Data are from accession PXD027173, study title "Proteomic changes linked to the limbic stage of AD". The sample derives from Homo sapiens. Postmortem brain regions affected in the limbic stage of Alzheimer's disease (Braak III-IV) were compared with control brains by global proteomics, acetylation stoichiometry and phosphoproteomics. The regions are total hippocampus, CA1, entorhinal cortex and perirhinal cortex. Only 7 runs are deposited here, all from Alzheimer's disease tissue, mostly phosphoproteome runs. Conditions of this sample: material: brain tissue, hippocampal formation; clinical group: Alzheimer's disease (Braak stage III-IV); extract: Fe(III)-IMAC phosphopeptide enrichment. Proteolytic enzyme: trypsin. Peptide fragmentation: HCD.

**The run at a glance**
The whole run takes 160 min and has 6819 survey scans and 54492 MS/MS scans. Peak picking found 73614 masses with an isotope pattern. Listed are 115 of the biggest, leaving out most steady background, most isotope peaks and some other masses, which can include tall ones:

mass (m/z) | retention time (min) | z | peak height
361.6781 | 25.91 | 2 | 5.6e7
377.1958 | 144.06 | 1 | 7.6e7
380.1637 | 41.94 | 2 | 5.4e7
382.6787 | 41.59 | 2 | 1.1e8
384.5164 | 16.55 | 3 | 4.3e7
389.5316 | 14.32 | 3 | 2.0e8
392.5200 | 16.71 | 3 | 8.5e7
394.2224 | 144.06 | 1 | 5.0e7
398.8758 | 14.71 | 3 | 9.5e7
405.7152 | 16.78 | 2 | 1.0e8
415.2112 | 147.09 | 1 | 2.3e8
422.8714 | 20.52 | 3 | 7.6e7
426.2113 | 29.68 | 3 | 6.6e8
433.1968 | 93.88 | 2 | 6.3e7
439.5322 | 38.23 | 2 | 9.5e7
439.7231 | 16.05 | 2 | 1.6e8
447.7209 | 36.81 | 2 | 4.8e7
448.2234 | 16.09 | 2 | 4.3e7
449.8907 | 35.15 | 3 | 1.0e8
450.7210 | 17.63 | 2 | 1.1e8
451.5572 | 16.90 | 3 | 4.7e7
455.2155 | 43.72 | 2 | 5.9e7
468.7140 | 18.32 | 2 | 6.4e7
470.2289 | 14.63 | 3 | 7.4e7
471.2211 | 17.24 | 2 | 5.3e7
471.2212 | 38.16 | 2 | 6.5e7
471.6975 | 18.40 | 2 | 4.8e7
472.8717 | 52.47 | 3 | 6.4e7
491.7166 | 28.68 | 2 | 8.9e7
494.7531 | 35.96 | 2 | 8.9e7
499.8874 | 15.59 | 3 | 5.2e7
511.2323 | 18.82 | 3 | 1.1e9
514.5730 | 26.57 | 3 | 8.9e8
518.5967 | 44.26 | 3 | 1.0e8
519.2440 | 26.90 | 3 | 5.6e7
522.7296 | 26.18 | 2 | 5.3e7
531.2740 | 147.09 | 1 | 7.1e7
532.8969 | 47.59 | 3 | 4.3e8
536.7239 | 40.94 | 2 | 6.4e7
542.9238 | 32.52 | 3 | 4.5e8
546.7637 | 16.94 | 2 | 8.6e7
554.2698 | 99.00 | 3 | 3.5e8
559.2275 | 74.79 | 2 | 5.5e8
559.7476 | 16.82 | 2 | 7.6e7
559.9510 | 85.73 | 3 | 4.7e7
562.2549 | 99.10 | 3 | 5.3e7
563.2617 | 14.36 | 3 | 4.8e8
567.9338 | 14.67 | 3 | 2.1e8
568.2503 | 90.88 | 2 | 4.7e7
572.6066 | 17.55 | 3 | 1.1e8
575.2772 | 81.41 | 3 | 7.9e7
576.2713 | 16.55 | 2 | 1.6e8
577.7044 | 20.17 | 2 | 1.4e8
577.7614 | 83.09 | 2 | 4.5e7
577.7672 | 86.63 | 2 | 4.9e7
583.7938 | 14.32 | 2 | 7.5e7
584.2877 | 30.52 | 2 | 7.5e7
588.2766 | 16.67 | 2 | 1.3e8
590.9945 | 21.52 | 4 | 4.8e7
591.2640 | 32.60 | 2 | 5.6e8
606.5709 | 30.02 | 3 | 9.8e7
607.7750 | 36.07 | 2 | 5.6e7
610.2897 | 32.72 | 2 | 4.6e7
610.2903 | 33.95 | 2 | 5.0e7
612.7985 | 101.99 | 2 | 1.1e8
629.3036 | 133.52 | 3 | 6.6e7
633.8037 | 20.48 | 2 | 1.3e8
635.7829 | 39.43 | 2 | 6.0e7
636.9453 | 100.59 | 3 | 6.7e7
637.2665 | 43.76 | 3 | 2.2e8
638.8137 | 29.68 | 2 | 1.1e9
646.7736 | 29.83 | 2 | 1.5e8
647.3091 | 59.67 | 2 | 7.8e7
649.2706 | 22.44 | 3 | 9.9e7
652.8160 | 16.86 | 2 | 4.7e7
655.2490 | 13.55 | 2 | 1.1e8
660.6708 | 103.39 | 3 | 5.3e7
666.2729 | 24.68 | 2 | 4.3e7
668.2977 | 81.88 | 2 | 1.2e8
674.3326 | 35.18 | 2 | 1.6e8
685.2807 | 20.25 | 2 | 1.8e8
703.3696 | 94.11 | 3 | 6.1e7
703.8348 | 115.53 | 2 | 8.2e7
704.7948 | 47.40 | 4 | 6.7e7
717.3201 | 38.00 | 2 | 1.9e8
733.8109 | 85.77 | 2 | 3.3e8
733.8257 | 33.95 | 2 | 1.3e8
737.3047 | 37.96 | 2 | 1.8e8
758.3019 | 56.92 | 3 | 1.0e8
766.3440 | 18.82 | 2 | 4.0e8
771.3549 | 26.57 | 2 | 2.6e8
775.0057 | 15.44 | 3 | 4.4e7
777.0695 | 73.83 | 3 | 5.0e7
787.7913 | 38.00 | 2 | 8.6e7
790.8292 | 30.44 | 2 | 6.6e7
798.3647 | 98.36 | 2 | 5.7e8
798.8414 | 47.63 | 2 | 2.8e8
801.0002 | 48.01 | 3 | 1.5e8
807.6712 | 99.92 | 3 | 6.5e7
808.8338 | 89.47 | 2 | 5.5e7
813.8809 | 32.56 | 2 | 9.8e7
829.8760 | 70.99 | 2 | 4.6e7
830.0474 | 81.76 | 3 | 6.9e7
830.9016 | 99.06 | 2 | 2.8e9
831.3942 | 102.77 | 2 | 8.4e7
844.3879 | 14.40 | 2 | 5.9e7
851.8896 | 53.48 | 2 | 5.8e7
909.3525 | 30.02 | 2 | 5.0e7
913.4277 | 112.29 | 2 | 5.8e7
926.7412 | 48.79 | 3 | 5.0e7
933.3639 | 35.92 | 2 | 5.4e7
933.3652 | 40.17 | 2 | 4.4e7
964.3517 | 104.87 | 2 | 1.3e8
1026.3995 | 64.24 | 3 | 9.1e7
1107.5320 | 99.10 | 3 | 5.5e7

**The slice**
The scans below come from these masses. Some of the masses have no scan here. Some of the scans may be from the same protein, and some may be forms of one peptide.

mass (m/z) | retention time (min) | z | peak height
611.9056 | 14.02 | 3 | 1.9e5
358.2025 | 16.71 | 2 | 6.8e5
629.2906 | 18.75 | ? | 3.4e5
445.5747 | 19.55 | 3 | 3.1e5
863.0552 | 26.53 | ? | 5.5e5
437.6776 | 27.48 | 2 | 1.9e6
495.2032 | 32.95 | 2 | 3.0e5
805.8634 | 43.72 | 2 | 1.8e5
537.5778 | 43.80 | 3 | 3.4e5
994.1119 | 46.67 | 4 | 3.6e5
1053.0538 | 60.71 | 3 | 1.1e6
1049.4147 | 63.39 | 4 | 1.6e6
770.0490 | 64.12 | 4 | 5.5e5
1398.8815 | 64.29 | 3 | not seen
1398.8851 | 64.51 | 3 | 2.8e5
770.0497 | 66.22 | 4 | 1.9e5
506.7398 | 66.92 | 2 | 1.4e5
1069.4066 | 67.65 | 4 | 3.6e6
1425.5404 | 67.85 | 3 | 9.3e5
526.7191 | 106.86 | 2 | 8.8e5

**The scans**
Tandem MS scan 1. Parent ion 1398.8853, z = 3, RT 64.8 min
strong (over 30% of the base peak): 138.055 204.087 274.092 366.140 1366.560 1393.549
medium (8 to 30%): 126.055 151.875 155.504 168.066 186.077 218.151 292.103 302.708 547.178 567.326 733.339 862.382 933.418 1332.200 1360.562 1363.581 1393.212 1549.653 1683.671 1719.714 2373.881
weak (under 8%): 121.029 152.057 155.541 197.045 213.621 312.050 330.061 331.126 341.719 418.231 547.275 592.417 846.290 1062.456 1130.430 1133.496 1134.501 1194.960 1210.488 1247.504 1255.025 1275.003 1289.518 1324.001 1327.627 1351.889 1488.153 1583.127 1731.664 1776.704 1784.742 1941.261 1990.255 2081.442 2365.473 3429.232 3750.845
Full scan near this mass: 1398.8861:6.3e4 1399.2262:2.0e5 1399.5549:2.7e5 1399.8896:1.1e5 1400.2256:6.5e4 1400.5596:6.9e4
Suggested sequence: SDQAEEGGSEKEGSS(ph)EKEEGEQEEGETEAEAEGEEAEAK
ID confidence: 45%
Could also be: SDQAEEGGSEKEGS(ph)SEKEEGEQEEGETEAEAEGEEAEAK (40%); none of these (15%)
Peak annotations (best match): 218.151 y2 +AK, 418.231 y4 +AE, 547.275 y5 +E, 733.339 y7 +GE, 862.382 y8 +E, 933.418 y9 +A, 1062.456 y10 +E, 1133.496 y11 +A, 1363.581 y13 +TE, 1549.653 y15 +GE, 331.126 b3 +SDQ, 1247.504 b12, 1130.430 b21²⁺, 1731.664 b32²⁺, 1393.549 y25-H2O²⁺, 1393.212 prec-NH3³⁺, 1134.501 y11 iso1

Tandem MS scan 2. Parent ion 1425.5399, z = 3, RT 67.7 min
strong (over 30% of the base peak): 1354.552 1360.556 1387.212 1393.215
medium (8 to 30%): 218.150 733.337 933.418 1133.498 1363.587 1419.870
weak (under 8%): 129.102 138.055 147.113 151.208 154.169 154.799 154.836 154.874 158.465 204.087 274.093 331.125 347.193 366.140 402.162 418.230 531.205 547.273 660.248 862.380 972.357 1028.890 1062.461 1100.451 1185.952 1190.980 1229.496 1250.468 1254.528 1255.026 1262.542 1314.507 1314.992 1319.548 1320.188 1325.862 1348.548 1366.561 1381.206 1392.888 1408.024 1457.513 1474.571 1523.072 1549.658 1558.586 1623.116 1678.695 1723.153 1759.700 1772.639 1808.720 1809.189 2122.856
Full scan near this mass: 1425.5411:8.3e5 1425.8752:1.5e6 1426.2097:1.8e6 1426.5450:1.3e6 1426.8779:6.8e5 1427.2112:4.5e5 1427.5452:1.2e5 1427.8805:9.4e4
Suggested sequence: SDQAEEGGS(ph)EKEGS(ph)SEKEEGEQEEGETEAEAEGEEAEAK
ID confidence: 50%
Could also be: SDQAEEGGS(ph)EKEGSS(ph)EKEEGEQEEGETEAEAEGEEAEAK (45%)
Peak annotations (best match): 147.113 y1 +K, 218.150 y2 +A, 347.193 y3 +E, 418.230 y4 +A, 547.273 y5 +E, 733.337 y7 +GE, 862.380 y8 +E, 933.418 y9 +A, 1062.461 y10 +E, 1133.498 y11 +A, 1262.542 y12 +E, 1363.587 y13 +T, 1549.658 y15 +GE, 1678.695 y16 +E, 1254.528 y23²⁺, 1474.571 y27²⁺, 331.125 b3 +SDQ, 402.162 b4 +A, 531.205 b5 +E, 660.248 b6 +E, 129.102 y1-H2O, 972.357 b10-H3PO4, 1100.451 b11-H3PO4, 1229.496 b12-H3PO4, 1392.888 prec-H3PO4³⁺, 1419.870 prec-NH3³⁺, 1255.026 y23²⁺ iso1

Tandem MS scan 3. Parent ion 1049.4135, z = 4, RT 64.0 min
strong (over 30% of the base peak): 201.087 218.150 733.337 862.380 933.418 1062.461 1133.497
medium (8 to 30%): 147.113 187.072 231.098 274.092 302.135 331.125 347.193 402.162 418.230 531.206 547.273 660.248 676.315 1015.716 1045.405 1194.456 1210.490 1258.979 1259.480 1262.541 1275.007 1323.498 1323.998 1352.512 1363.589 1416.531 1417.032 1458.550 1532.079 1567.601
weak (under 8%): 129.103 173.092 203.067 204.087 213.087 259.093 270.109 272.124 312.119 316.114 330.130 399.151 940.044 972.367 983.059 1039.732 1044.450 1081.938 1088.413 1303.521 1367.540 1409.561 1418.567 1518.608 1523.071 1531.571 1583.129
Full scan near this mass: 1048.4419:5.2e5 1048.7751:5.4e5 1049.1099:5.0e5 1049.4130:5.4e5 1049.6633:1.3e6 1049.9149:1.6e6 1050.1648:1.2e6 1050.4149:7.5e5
Suggested sequence: SDQAEEGGS(ph)EKEGSSEKEEGEQEEGETEAEAEGEEAEAK
ID confidence: 40%
Could also be: SDQAEEGGSEKEGS(ph)SEKEEGEQEEGETEAEAEGEEAEAK (30%); SDQAEEGGSEKEGSS(ph)EKEEGEQEEGETEAEAEGEEAEAK (25%)
Peak annotations (best match): 147.113 y1 +K, 218.150 y2 +A, 347.193 y3 +E, 418.230 y4 +A, 547.273 y5 +E, 676.315 y6 +E, 733.337 y7 +G, 862.380 y8 +E, 933.418 y9 +A, 1062.461 y10 +E, 1133.497 y11 +A, 1262.541 y12 +E, 1363.589 y13 +T, 203.067 b2 +SD, 331.125 b3 +Q, 402.162 b4 +A, 531.206 b5 +E, 660.248 b6 +E, 1194.456 b22²⁺, 1258.979 b23²⁺ +E, 1323.498 b24²⁺ +E, 1416.531 b26²⁺ +GE, 1531.571 b28²⁺ +TE, 129.103 y1-H2O, 1044.450 y10-H2O, 1367.540 b26-H3PO4²⁺, 1458.550 b27-NH3²⁺, 1523.071 b28-NH3²⁺, 173.092 int(AE-CO), 187.072 int(EG), 201.087 int(AE), 213.087 int(ET-H2O), 231.098 int(ET), 259.093 int(EE), 272.124 int(AEA), 302.135 int(TEA), 312.119 int(AEE-H2O), 316.114 int(EEG), 330.130 int(AEE), 1259.480 b23²⁺ iso1, 1323.998 b24²⁺ iso1, 1417.032 b26²⁺ iso1, 1532.079 b28²⁺ iso1

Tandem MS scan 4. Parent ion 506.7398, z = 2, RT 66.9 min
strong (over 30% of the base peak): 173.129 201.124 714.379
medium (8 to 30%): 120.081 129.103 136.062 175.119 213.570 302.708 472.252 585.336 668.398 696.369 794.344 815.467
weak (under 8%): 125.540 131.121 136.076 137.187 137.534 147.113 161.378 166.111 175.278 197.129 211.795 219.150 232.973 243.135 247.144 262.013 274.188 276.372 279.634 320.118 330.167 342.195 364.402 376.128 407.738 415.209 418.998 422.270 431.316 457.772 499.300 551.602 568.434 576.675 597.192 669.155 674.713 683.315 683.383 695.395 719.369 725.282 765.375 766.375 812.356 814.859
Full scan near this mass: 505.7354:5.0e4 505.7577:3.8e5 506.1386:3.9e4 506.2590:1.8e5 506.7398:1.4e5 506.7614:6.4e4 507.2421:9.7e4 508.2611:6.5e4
Suggested sequence: SIELES(ph)VR
ID confidence: 98%
Could also be: -
Peak annotations: 175.119 y1 +R, 274.188 y2 +V, 683.315 y5 +LES(ph), 812.356 y6 +E, 201.124 b2 +SI, 330.167 b3 +E, 472.252 y4-H3PO4, 585.336 y5-H3PO4, 714.379 y6-H3PO4, 794.344 y6-H2O, 173.129 a2, 243.135 int(IE)

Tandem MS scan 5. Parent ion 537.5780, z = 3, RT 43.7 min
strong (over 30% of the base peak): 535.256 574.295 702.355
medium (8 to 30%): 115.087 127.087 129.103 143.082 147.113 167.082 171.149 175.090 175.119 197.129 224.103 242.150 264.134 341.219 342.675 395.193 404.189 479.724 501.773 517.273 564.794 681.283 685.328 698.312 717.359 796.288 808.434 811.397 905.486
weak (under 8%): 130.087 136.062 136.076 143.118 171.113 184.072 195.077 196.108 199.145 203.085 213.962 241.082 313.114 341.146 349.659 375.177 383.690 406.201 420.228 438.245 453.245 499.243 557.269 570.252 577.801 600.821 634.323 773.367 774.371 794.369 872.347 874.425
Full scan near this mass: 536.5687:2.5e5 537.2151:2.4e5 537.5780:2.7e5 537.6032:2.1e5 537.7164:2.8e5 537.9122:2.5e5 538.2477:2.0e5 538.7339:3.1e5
Suggested sequence: S(ph)NEKEQLQGLNDR
ID confidence: 99%
Could also be: -
Peak annotations: 175.119 y1 +R, 404.189 y3 +ND, 517.273 y4 +L, 574.295 y5 +G, 702.355 y6 +Q, 600.821 y10²⁺, 796.288 b6, 557.269 y5-NH3, 685.328 y6-NH3, 342.675 y6-H2O²⁺, 184.072 b2-H3PO4, 313.114 b3-H3PO4, 570.252 b5-H3PO4, 698.312 b6-H3PO4, 349.659 b6-H3PO4²⁺, 811.397 b7-H3PO4, 406.201 b7-H3PO4²⁺

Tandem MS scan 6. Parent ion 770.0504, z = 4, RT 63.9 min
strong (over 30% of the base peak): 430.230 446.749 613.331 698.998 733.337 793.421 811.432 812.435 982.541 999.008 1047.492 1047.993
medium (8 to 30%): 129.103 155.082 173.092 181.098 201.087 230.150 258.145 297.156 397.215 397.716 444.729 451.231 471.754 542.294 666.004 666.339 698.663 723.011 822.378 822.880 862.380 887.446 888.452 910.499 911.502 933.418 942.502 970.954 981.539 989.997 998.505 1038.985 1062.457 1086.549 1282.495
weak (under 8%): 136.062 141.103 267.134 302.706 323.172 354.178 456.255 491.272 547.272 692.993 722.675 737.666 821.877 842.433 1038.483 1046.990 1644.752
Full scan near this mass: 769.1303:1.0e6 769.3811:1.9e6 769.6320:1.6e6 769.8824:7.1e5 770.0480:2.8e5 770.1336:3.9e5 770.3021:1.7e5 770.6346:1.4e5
Suggested sequence: EGSS(ph)EKEEGEQEEGETEAEAEGEEAEAK
ID confidence: 30%
Could also be: EGS(ph)SEKEEGEQEEGETEAEAEGEEAEAK (25%); none of these (45%)
Peak annotations (best match): 547.272 y5, 733.337 y7 +GE, 862.380 y8 +E, 933.418 y9 +A, 1062.457 y10 +E, 129.103 y1-H2O

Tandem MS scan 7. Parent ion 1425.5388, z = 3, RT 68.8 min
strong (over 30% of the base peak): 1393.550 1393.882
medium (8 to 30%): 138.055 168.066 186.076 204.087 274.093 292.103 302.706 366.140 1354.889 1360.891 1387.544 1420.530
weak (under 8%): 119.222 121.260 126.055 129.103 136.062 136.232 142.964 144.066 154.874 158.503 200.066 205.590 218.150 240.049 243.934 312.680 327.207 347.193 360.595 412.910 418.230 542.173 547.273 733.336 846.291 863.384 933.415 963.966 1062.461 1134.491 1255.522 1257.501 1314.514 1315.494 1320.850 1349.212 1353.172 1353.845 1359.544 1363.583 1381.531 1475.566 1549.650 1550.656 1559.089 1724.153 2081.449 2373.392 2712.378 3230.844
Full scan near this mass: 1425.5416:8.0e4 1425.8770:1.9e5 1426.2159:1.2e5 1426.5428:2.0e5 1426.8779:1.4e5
Suggested sequence: S(ph)DQAEEGGSEKEGSS(ph)EKEEGEQEEGETEAEAEGEEAEAK
ID confidence: 15%
Could also be: S(ph)DQAEEGGSEKEGS(ph)SEKEEGEQEEGETEAEAEGEEAEAK (15%); S(ph)DQAEEGGS(ph)EKEGSSEKEEGEQEEGETEAEAEGEEAEAK (10%); SDQAEEGGS(ph)EKEGSS(ph)EKEEGEQEEGETEAEAEGEEAEAK (5%); none of these (55%)
Peak annotations (best match): 218.150 y2 +AK, 347.193 y3 +E, 418.230 y4 +A, 547.273 y5 +E, 733.336 y7 +GE, 933.415 y9 +AE, 1062.461 y10 +E, 1363.583 y13 +TEA, 1549.650 y15 +GE, 129.103 y1-H2O, 1393.550 y25-H2O²⁺, 1550.656 y15 iso1

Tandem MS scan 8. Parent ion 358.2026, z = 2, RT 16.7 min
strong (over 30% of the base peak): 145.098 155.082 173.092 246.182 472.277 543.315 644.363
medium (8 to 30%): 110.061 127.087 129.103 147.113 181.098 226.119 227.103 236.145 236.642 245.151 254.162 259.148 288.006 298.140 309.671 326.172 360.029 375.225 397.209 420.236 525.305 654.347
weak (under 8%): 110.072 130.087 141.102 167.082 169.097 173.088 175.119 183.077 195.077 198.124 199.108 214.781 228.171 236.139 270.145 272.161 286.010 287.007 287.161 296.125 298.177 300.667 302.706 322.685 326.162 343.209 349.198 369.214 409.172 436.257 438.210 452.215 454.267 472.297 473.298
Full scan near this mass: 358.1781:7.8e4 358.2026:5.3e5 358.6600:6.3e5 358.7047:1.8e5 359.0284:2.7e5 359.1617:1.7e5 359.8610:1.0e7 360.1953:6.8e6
Suggested sequence: ATAPEVK
ID confidence: 99%
Could also be: -
Peak annotations: 147.113 y1 +K, 246.182 y2 +V, 375.225 y3 +E, 472.277 y4 +P, 236.642 y4²⁺, 543.315 y5 +A, 272.161 y5²⁺, 644.363 y6 +T, 322.685 y6²⁺, 173.092 b2 +AT, 129.103 y1-H2O, 130.087 y1-NH3, 228.171 y2-H2O, 454.267 y4-H2O, 525.305 y5-H2O, 155.082 b2-H2O, 226.119 b3-H2O, 452.215 b5-H2O, 145.098 a2, 349.198 prec-H2O²⁺, 141.102 int(AP-CO), 169.097 int(AP), 199.108 int(PE-CO), 227.103 int(PE), 270.145 int(TAP), 298.140 int(APE), 326.172 int(PEV), 397.209 int(APEV)

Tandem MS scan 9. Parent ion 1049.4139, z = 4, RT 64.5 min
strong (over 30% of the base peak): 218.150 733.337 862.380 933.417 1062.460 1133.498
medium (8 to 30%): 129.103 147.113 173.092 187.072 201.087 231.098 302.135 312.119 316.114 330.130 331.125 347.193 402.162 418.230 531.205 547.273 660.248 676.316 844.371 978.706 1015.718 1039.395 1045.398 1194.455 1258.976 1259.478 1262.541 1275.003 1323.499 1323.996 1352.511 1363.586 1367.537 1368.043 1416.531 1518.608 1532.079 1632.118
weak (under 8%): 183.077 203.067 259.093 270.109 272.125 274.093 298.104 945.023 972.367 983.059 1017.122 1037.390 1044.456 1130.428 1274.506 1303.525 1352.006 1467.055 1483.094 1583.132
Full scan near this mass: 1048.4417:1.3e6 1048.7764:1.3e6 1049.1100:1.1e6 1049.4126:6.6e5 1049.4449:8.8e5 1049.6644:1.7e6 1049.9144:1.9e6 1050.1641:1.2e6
Suggested sequence: SDQAEEGGS(ph)EKEGSSEKEEGEQEEGETEAEAEGEEAEAK
ID confidence: 40%
Could also be: SDQAEEGGSEKEGS(ph)SEKEEGEQEEGETEAEAEGEEAEAK (30%); SDQAEEGGSEKEGSS(ph)EKEEGEQEEGETEAEAEGEEAEAK (25%)
Peak annotations (best match): 147.113 y1 +K, 218.150 y2 +A, 347.193 y3 +E, 418.230 y4 +A, 547.273 y5 +E, 676.316 y6 +E, 733.337 y7 +G, 862.380 y8 +E, 933.417 y9 +A, 1062.460 y10 +E, 1133.498 y11 +A, 1262.541 y12 +E, 1363.586 y13 +T, 203.067 b2 +SD, 331.125 b3 +Q, 402.162 b4 +A, 531.205 b5 +E, 660.248 b6 +E, 1037.390 b19²⁺, 1130.428 b21²⁺ +GE, 1194.455 b22²⁺ +Q, 1258.976 b23²⁺ +E, 1323.499 b24²⁺ +E, 1352.006 b25²⁺ +G, 1416.531 b26²⁺ +E, 1467.055 b27²⁺ +T, 129.103 y1-H2O, 844.371 y8-H2O, 1044.456 y10-H2O, 1274.506 b24-H3PO4²⁺, 1367.537 b26-H3PO4²⁺, 173.092 int(AE-CO), 183.077 int(AE-H2O), 187.072 int(EG), 201.087 int(AE), 231.098 int(ET), 259.093 int(EE), 272.125 int(AEA), 298.104 int(EEG-H2O), 302.135 int(TEA), 312.119 int(AEE-H2O), 316.114 int(EEG), 330.130 int(AEE), 1259.478 b23²⁺ iso1, 1275.003 b24-H3PO4²⁺ iso1, 1323.996 b24²⁺ iso1, 1352.511 b25²⁺ iso1, 1368.043 b26-H3PO4²⁺ iso1

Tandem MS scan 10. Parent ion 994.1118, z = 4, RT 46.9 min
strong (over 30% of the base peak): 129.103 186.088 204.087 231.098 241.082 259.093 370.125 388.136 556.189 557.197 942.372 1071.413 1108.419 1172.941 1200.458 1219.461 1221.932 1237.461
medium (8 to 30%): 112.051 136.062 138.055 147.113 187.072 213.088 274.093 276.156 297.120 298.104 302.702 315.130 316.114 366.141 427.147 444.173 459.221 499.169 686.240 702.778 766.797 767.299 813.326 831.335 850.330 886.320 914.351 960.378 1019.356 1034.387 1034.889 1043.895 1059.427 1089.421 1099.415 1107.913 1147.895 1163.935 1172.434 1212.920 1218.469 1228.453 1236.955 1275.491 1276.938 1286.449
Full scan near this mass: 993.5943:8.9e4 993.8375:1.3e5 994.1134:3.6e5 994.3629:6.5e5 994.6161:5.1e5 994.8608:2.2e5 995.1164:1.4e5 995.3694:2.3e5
Suggested sequence: EEEGEKEEEEGQEEEEEEDEGAKS(ph)DQAEEGGS(ph)EK
ID confidence: 90%
Could also be: -
Peak annotations: 147.113 y1 +K, 276.156 y2 +E, 557.197 y5 +GGS(ph), 686.240 y6 +E, 886.320 y8 +AE, 259.093 b2 +EE, 388.136 b3 +E, 831.335 b7, 960.378 b8 +E, 1089.421 b9 +E, 1218.469 b10 +E, 1275.491 b11 +G, 766.797 b13²⁺ +QE, 129.103 y1-H2O, 459.221 y5-H3PO4, 914.351 y17-H3PO4²⁺, 1019.356 y18-NH3²⁺, 1107.913 y20-H3PO4²⁺, 1147.895 y20-H2O²⁺, 1172.434 y21-H3PO4²⁺, 1212.920 y21-NH3²⁺, 1236.955 y22-H3PO4²⁺, 1276.938 y22-H2O²⁺, 241.082 b2-H2O, 370.125 b3-H2O, 427.147 b4-H2O, 556.189 b5-H2O, 813.326 b7-H2O, 942.372 b8-H2O, 1071.413 b9-H2O, 1200.458 b10-H2O, 231.098 a2, 186.088 int(GQ), 187.072 int(EG), 297.120 int(EGQ-H2O), 298.104 int(EEG-H2O), 315.130 int(EGQ), 316.114 int(EEG), 444.173 int(EEGQ), 767.299 b13²⁺ iso1, 1108.419 y20-H3PO4²⁺ iso1, 1172.941 y21-H3PO4²⁺ iso1, 1237.461 y22-H3PO4²⁺ iso1

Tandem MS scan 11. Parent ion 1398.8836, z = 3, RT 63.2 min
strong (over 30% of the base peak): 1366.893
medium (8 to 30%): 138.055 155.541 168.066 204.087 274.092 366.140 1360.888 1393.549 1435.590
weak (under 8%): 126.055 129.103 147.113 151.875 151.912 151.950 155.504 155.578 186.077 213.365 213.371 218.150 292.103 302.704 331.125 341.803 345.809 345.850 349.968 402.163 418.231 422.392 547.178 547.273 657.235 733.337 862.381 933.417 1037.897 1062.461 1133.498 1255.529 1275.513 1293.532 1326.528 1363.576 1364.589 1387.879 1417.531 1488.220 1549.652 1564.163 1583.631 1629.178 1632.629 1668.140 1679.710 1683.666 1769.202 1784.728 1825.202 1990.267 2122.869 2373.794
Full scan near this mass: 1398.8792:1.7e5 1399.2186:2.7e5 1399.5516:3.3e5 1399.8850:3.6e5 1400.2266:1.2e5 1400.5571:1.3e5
Suggested sequence: SDQAEEGGSEKEGSS(ph)EKEEGEQEEGETEAEAEGEEAEAK
ID confidence: 30%
Could also be: SDQAEEGGSEKEGS(ph)SEKEEGEQEEGETEAEAEGEEAEAK (30%); SDQAEEGGS(ph)EKEGSSEKEEGEQEEGETEAEAEGEEAEAK (30%)
Peak annotations (best match): 147.113 y1 +K, 218.150 y2 +A, 418.231 y4 +AE, 547.273 y5 +E, 733.337 y7 +GE, 862.381 y8 +E, 933.417 y9 +A, 1062.461 y10 +E, 1133.498 y11 +A, 1363.576 y13 +TE, 1549.652 y15 +GE, 331.125 b3 +SDQ, 402.163 b4 +A, 129.103 y1-H2O, 1393.549 y25-H2O²⁺, 1364.589 y13 iso1

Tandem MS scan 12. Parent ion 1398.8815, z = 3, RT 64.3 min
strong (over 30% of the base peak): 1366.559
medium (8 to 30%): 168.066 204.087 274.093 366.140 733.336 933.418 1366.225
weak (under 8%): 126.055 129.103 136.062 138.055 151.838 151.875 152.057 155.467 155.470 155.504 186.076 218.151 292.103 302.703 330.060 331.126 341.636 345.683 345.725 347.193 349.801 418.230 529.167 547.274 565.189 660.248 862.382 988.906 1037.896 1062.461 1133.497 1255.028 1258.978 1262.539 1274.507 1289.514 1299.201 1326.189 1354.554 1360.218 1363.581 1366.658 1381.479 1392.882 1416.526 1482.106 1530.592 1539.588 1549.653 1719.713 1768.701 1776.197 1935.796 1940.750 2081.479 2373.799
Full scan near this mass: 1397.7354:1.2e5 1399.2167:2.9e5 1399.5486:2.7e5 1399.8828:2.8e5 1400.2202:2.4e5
Suggested sequence: SDQAEEGGSEKEGSS(ph)EKEEGEQEEGETEAEAEGEEAEAK
ID confidence: 30%
Could also be: SDQAEEGGSEKEGS(ph)SEKEEGEQEEGETEAEAEGEEAEAK (30%); SDQAEEGGS(ph)EKEGSSEKEEGEQEEGETEAEAEGEEAEAK (30%)
Peak annotations (best match): 218.151 y2 +AK, 347.193 y3 +E, 418.230 y4 +A, 547.274 y5 +E, 733.336 y7 +GE, 862.382 y8 +E, 933.418 y9 +A, 1062.461 y10 +E, 1133.497 y11 +A, 1262.539 y12 +E, 1363.581 y13 +T, 1549.653 y15 +GE, 1935.796 y18 +QEE, 331.126 b3 +SDQ, 660.248 b6 +AEE, 1258.978 b23²⁺, 1416.526 b26²⁺ +EGE, 129.103 y1-H2O, 1530.592 y28-NH3²⁺, 1274.507 b24-H3PO4²⁺, 1366.225 prec-H3PO4³⁺, 1392.882 prec-H2O³⁺

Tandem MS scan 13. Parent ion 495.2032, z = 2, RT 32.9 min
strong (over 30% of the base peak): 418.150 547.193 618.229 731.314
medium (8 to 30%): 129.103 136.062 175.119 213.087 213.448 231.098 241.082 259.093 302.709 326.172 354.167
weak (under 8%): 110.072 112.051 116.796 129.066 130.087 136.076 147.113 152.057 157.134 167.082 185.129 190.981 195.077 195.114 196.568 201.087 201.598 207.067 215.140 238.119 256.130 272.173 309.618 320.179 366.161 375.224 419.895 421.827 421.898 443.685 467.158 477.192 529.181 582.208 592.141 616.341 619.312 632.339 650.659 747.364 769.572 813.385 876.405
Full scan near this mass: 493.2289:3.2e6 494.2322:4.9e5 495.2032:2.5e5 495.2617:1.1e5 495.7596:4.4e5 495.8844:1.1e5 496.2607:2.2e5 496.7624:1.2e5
Suggested sequence: EEIAEY(ph)R
ID confidence: 98%
Could also be: -
Peak annotations: 175.119 y1 +R, 418.150 y2 +Y(ph), 547.193 y3 +E, 618.229 y4 +A, 309.618 y4²⁺, 731.314 y5 +I, 366.161 y5²⁺, 259.093 b2 +EE, 529.181 y3-H2O, 241.082 b2-H2O, 354.167 b3-H2O, 231.098 a2, 157.134 int(IA-CO), 185.129 int(IA), 201.087 int(AE), 136.076 imm. Y

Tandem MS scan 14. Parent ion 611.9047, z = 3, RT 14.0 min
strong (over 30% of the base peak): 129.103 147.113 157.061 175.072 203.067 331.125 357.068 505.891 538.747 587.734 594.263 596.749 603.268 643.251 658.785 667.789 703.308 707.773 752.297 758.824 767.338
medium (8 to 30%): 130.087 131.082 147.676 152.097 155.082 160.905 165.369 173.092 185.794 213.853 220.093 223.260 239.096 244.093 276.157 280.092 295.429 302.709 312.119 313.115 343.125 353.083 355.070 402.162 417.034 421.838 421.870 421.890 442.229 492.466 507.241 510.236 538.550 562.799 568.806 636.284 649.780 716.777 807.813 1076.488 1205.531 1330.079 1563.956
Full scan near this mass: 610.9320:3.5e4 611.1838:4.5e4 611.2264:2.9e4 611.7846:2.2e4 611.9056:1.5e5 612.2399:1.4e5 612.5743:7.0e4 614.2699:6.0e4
Suggested sequence: SDQAEEGGS(ph)EKEGSSEK
ID confidence: 99%
Could also be: -
Peak annotations: 147.113 y1 +K, 276.157 y2 +E, 507.241 y5 +GSS, 636.284 y6 +E, 587.734 y11²⁺, 716.777 y13²⁺ +EE, 752.297 y14²⁺ +A, 203.067 b2 +SD, 331.125 b3 +Q, 402.162 b4 +A, 129.103 y1-H2O, 130.087 y1-NH3, 173.092 y3-H2O²⁺, 510.236 y10-H3PO4²⁺, 1076.488 y11-H3PO4, 538.747 y11-H3PO4²⁺, 1205.531 y12-H3PO4, 603.268 y12-H3PO4²⁺, 643.251 y12-H2O²⁺, 667.789 y13-H3PO4²⁺, 707.773 y13-H2O²⁺, 703.308 y14-H3PO4²⁺, 767.338 y15-H3PO4²⁺, 807.813 y15-NH3²⁺, 313.115 b3-H2O, 175.072 a2, 244.093 int(DQ)

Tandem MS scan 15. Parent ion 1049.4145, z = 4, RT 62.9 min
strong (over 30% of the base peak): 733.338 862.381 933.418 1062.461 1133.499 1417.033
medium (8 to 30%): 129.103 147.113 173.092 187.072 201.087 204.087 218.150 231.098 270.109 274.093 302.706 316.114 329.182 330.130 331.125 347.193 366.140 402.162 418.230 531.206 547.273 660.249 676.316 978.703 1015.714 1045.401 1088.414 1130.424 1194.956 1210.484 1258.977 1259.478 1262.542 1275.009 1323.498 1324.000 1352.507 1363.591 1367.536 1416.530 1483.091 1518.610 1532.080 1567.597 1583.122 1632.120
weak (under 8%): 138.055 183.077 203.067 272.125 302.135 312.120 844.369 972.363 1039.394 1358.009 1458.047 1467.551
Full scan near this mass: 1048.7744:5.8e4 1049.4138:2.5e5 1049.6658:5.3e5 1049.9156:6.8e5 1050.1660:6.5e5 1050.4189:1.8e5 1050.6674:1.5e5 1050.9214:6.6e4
Suggested sequence: SDQAEEGGS(ph)EKEGSSEKEEGEQEEGETEAEAEGEEAEAK
ID confidence: 45%
Could also be: SDQAEEGGSEKEGS(ph)SEKEEGEQEEGETEAEAEGEEAEAK (25%); SDQAEEGGSEKEGSS(ph)EKEEGEQEEGETEAEAEGEEAEAK (25%)
Peak annotations (best match): 147.113 y1 +K, 218.150 y2 +A, 347.193 y3 +E, 418.230 y4 +A, 547.273 y5 +E, 676.316 y6 +E, 733.338 y7 +G, 862.381 y8 +E, 933.418 y9 +A, 1062.461 y10 +E, 1133.499 y11 +A, 1262.542 y12 +E, 1363.591 y13 +T, 203.067 b2 +SD, 331.125 b3 +Q, 402.162 b4 +A, 531.206 b5 +E, 660.249 b6 +E, 1130.424 b21²⁺, 1258.977 b23²⁺ +QE, 1323.498 b24²⁺ +E, 1416.530 b26²⁺ +GE, 129.103 y1-H2O, 329.182 y3-H2O, 844.369 y8-H2O, 972.363 b10-H3PO4, 1367.536 b26-H3PO4²⁺, 1458.047 b27-H2O²⁺, 173.092 int(AE-CO), 183.077 int(AE-H2O), 187.072 int(EG), 201.087 int(AE), 231.098 int(ET), 272.125 int(AEA), 302.135 int(TEA), 312.120 int(AEE-H2O), 316.114 int(EEG), 330.130 int(AEE), 1259.478 b23²⁺ iso1, 1324.000 b24²⁺ iso1, 1417.033 b26²⁺ iso1

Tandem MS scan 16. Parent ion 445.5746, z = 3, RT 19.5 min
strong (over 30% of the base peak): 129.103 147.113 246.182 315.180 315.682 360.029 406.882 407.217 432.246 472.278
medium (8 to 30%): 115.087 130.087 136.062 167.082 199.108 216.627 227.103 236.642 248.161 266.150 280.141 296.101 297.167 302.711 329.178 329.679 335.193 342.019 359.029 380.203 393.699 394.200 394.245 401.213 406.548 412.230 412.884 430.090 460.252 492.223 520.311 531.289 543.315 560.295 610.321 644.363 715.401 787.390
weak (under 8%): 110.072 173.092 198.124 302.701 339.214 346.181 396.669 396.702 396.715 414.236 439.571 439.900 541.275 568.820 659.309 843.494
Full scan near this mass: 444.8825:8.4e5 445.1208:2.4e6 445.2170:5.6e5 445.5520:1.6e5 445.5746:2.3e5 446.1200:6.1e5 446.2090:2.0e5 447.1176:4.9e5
Against scan 8, the neutral mass is about 619.31 Da heavier. Recurring here: scan 8's y1, y2, y4, y4²⁺, y5 and y6.
Suggested sequence: KS(ph)PVKATAPEVK
ID confidence: 99%
Could also be: -
Peak annotations: 147.113 y1 +K, 246.182 y2 +V, 472.278 y4 +PE, 236.642 y4²⁺, 543.315 y5 +A, 644.363 y6 +T, 715.401 y7 +A, 843.494 y8 +K, 520.311 y10²⁺ +PV, 296.101 b2 +KS(ph), 492.223 b4 +PV, 346.181 b6²⁺ +KA, 396.702 b7²⁺ +T, 129.103 y1-H2O, 130.087 y1-NH3, 198.124 b2-H3PO4, 394.245 b4-H3PO4, 439.571 prec-H2O³⁺, 439.900 prec-NH3³⁺

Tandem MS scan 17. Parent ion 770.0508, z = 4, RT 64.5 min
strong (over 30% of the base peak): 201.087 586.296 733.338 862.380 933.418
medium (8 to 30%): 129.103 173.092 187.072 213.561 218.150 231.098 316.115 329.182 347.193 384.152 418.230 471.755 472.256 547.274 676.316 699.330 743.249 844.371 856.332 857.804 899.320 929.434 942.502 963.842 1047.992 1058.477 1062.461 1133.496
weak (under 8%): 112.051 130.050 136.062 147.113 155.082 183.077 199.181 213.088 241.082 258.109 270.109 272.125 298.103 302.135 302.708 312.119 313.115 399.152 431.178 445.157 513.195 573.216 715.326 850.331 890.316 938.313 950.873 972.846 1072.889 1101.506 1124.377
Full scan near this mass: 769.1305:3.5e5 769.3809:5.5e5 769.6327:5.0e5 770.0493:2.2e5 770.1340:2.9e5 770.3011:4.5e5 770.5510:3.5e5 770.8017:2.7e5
Suggested sequence: EGSS(ph)EKEEGEQEEGETEAEAEGEEAEAK
ID confidence: 45%
Could also be: EGS(ph)SEKEEGEQEEGETEAEAEGEEAEAK (40%)
Peak annotations (best match): 147.113 y1 +K, 218.150 y2 +A, 347.193 y3 +E, 418.230 y4 +A, 547.274 y5 +E, 676.316 y6 +E, 733.338 y7 +G, 862.380 y8 +E, 933.418 y9 +A, 1062.461 y10 +E, 1133.496 y11 +A, 187.072 b2 +EG, 857.804 b15²⁺, 972.846 b17²⁺ +TE, 1072.889 b19²⁺ +AE, 129.103 y1-H2O, 329.182 y3-H2O, 715.326 y7-H2O, 844.371 y8-H2O, 938.313 b8-H2O, 1124.377 b10-H2O, 899.320 b16-H2O²⁺, 963.842 b17-H2O²⁺, 173.092 int(EA-CO), 183.077 int(EA-H2O), 201.087 int(EA), 213.088 int(ET-H2O), 231.098 int(ET), 258.109 int(EQ), 272.125 int(AEA), 298.103 int(EEG-H2O), 302.135 int(TEA), 316.115 int(EEG), 431.178 int(ETEA), 445.157 int(EEGE)

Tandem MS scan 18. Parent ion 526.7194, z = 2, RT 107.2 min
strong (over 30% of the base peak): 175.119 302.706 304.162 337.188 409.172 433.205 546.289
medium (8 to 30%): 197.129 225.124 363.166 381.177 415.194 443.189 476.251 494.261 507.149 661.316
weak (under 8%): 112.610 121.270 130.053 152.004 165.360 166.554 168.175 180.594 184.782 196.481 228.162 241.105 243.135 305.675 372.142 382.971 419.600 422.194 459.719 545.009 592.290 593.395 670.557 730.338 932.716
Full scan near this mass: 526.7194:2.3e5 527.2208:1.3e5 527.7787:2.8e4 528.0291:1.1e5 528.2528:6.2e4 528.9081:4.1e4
Suggested sequence: (pyro)-QLS(ph)DIEER
ID confidence: 99%
Could also be: -
Peak annotations: 175.119 y1 +R, 304.162 y2 +E, 433.205 y3 +E, 546.289 y4 +I, 661.316 y5 +D, 225.124 b2 +(pyro)-QL, 507.149 b4 +S(ph)D, 415.194 y3-H2O, 730.338 y6-H3PO4, 409.172 b4-H3PO4, 197.129 a2, 243.135 int(IE)

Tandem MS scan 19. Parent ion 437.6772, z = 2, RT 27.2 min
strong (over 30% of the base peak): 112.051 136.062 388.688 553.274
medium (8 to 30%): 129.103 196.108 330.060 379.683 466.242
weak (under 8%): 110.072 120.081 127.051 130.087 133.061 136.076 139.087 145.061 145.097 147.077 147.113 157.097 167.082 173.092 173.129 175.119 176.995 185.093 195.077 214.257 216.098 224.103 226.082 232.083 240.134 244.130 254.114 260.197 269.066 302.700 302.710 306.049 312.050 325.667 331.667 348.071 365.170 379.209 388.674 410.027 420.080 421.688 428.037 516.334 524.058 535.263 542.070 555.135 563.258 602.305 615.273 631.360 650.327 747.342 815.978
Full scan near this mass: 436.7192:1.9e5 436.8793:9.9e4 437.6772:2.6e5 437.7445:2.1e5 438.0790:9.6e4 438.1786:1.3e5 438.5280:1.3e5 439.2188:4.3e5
Suggested sequence: GS(ph)PSSGFR
ID confidence: 99%
Could also be: -
Peak annotations: 175.119 y1 +R, 379.209 y3 +GF, 466.242 y4 +S, 553.274 y5 +S, 650.327 y6 +P, 325.667 y6²⁺, 535.263 y5-H2O, 127.051 b2-H3PO4, 224.103 b3-H3PO4, 388.688 prec-H3PO4²⁺, 120.081 imm. F

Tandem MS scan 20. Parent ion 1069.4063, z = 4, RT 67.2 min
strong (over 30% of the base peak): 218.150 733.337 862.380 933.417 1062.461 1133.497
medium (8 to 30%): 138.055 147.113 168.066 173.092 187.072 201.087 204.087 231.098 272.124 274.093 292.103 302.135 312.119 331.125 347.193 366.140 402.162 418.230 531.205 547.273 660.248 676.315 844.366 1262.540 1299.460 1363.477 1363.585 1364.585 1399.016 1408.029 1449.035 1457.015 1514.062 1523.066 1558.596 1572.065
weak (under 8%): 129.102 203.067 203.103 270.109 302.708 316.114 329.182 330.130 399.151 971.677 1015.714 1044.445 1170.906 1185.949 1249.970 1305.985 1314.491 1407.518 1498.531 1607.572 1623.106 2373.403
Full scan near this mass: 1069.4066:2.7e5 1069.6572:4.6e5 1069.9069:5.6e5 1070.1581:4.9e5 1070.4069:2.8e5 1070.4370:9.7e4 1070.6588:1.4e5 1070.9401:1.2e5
Suggested sequence: SDQAEEGGS(ph)EKEGS(ph)SEKEEGEQEEGETEAEAEGEEAEAK
ID confidence: 35%
Could also be: SDQAEEGGS(ph)EKEGSS(ph)EKEEGEQEEGETEAEAEGEEAEAK (35%); SDQAEEGGSEKEGS(ph)S(ph)EKEEGEQEEGETEAEAEGEEAEAK (25%)
Peak annotations (best match): 147.113 y1 +K, 218.150 y2 +A, 347.193 y3 +E, 418.230 y4 +A, 547.273 y5 +E, 676.315 y6 +E, 733.337 y7 +G, 862.380 y8 +E, 933.417 y9 +A, 1062.461 y10 +E, 1133.497 y11 +A, 1262.540 y12 +E, 1363.585 y13 +T, 203.067 b2 +SD, 331.125 b3 +Q, 402.162 b4 +A, 531.205 b5 +E, 660.248 b6 +E, 1363.477 b24²⁺, 129.102 y1-H2O, 329.182 y3-H2O, 844.366 y8-H2O, 1044.445 y10-H2O, 1249.970 b23-H3PO4²⁺, 1314.491 b24-H3PO4²⁺, 1407.518 b26-H3PO4²⁺, 1498.531 b27-NH3²⁺, 173.092 int(AE-CO), 187.072 int(EG), 201.087 int(AE), 203.103 int(ET-CO), 231.098 int(ET), 272.124 int(AEA), 302.135 int(TEA), 312.119 int(AEE-H2O), 316.114 int(EEG), 330.130 int(AEE), 1364.585 y13 iso1, 1408.029 b26-H3PO4²⁺ iso1

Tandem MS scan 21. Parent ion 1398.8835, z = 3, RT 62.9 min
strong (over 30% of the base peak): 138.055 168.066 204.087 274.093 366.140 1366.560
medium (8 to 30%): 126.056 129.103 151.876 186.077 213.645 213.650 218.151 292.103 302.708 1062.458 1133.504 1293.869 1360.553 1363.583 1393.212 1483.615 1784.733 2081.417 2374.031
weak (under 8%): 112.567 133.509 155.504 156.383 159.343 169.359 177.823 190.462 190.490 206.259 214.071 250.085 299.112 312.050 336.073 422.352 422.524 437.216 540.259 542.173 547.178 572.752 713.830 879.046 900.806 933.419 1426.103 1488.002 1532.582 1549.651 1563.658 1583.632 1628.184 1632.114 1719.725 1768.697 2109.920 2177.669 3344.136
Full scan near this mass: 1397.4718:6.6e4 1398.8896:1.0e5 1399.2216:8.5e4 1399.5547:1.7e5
Suggested sequence: S(ph)DQAEEGGSEKEGSSEKEEGEQEEGETEAEAEGEEAEAK
ID confidence: 55%
Could also be: none of these (45%)
Peak annotations: 218.151 y2 +AK, 933.419 y9, 1062.458 y10 +E, 1133.504 y11 +A, 1363.583 y13 +TE, 1549.651 y15 +GE, 129.103 y1-H2O, 1393.212 prec-NH3³⁺

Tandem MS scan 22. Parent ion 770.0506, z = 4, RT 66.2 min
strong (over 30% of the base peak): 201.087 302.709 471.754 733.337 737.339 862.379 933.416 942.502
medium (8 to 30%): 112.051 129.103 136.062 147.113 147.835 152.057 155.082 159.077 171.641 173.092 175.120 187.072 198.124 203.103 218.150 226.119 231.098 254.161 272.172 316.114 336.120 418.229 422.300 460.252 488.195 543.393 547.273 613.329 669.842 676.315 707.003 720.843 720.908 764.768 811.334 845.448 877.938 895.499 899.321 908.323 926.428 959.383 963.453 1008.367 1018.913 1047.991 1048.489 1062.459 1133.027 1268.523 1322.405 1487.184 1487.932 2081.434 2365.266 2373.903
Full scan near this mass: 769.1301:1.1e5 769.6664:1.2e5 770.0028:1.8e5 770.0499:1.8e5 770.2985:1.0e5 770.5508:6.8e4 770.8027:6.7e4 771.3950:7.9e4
Suggested sequence: EGSS(ph)EKEEGEQEEGETEAEAEGEEAEAK
ID confidence: 45%
Could also be: EGS(ph)SEKEEGEQEEGETEAEAEGEEAEAK (40%)
Peak annotations (best match): 147.113 y1 +K, 218.150 y2 +A, 418.229 y4 +AE, 547.273 y5 +E, 676.315 y6 +E, 733.337 y7 +G, 862.379 y8 +E, 933.416 y9 +A, 1062.459 y10 +E, 187.072 b2 +EG, 764.768 b13²⁺, 908.323 b16²⁺ +GET, 1008.367 b18²⁺ +EA, 129.103 y1-H2O, 899.321 b16-H2O²⁺, 959.383 b18-H3PO4²⁺, 159.077 a2, 316.114 int(EEG)

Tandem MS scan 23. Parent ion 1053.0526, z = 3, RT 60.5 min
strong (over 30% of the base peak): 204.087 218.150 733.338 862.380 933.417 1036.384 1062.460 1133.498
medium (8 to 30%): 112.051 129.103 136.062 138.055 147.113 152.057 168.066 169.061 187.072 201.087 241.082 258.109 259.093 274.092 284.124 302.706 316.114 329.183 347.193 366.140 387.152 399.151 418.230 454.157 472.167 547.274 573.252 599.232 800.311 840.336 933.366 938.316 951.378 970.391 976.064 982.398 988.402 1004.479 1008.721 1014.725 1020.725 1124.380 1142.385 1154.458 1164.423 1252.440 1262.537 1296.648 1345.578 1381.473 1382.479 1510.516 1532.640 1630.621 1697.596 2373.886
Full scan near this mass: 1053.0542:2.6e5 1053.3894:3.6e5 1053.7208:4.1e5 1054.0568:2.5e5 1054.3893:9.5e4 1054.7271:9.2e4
Suggested sequence: EGS(ph)SEKEEGEQEEGET(ph)EAEAEGEEAEAK
ID confidence: 45%
Could also be: EGSS(ph)EKEEGEQEEGET(ph)EAEAEGEEAEAK (40%); EGS(ph)S(ph)EKEEGEQEEGETEAEAEGEEAEAK (15%)
Peak annotations (best match): 147.113 y1 +K, 218.150 y2 +A, 347.193 y3 +E, 418.230 y4 +A, 547.274 y5 +E, 733.338 y7 +GE, 862.380 y8 +E, 933.417 y9 +A, 1062.460 y10 +E, 1133.498 y11 +A, 1262.537 y12 +E, 187.072 b2 +EG, 1142.385 b10, 129.103 y1-H2O, 329.183 y3-H2O, 1345.578 y13-H3PO4, 169.061 b2-H2O, 472.167 b5-H3PO4, 938.316 b8-H2O, 1124.380 b10-H2O, 1252.440 b11-H2O, 1381.473 b12-H2O, 1510.516 b13-H2O, 201.087 int(EA), 241.082 int(EE-H2O), 258.109 int(EQ), 259.093 int(EE), 316.114 int(EEG), 387.152 int(EQE), 1382.479 b12-H2O iso1

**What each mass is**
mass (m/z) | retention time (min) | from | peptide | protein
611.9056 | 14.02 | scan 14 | SDQAEEGGS(ph)EKEGSSEK | NEFM
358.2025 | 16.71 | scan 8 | ATAPEVK | NEFM
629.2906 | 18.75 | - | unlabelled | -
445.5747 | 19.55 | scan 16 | KS(ph)PVKATAPEVK | NEFM
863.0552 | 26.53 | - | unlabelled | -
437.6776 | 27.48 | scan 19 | GS(ph)PSSGFR | NEFM
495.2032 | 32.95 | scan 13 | EEIAEY(ph)R | NEFM
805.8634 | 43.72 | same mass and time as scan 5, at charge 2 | S(ph)NEKEQLQGLNDR | NEFM
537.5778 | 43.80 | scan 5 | S(ph)NEKEQLQGLNDR | NEFM
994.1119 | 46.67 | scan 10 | EEEGEKEEEEGQEEEEEEDEGAKS(ph)DQAEEGGS(ph)EK | NEFM
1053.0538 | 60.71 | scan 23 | EGS(ph)SEKEEGEQEEGET(ph)EAEAEGEEAEAK (site uncertain) | NEFM
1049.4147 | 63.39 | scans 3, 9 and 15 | SDQAEEGGS(ph)EKEGSSEKEEGEQEEGETEAEAEGEEAEAK (site uncertain) | NEFM
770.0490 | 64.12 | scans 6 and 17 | EGSS(ph)EKEEGEQEEGETEAEAEGEEAEAK (site uncertain) | NEFM
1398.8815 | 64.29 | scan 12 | SDQAEEGGSEKEGSS(ph)EKEEGEQEEGETEAEAEGEEAEAK (site uncertain) | NEFM
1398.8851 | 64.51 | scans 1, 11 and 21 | S(ph)DQAEEGGSEKEGSSEKEEGEQEEGETEAEAEGEEAEAK (uncertain) | NEFM, if the peptide is right
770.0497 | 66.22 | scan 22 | EGSS(ph)EKEEGEQEEGETEAEAEGEEAEAK (site uncertain) | NEFM
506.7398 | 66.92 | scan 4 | SIELES(ph)VR | NEFM
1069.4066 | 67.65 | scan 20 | SDQAEEGGS(ph)EKEGS(ph)SEKEEGEQEEGETEAEAEGEEAEAK (site uncertain) | NEFM
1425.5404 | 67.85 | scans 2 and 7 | SDQAEEGGS(ph)EKEGS(ph)SEKEEGEQEEGETEAEAEGEEAEAK (site uncertain) | NEFM
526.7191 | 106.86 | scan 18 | (pyro)-QLS(ph)DIEER | NEFM

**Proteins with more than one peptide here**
- Scans 1, 2, 3, 4, 5, 8, 9, 10, 11, 12, 13, 14, 15, 16, 17, 18, 19, 20, 22 and 23: 11 peptides of Neurofilament medium polypeptide (NEFM, P07197). These scans cover residues 29-36, 99-111, 315-321, 328-335, 344-351 and 510-583 of its 916 residues. Scans 6, 7 and 21 may belong here too.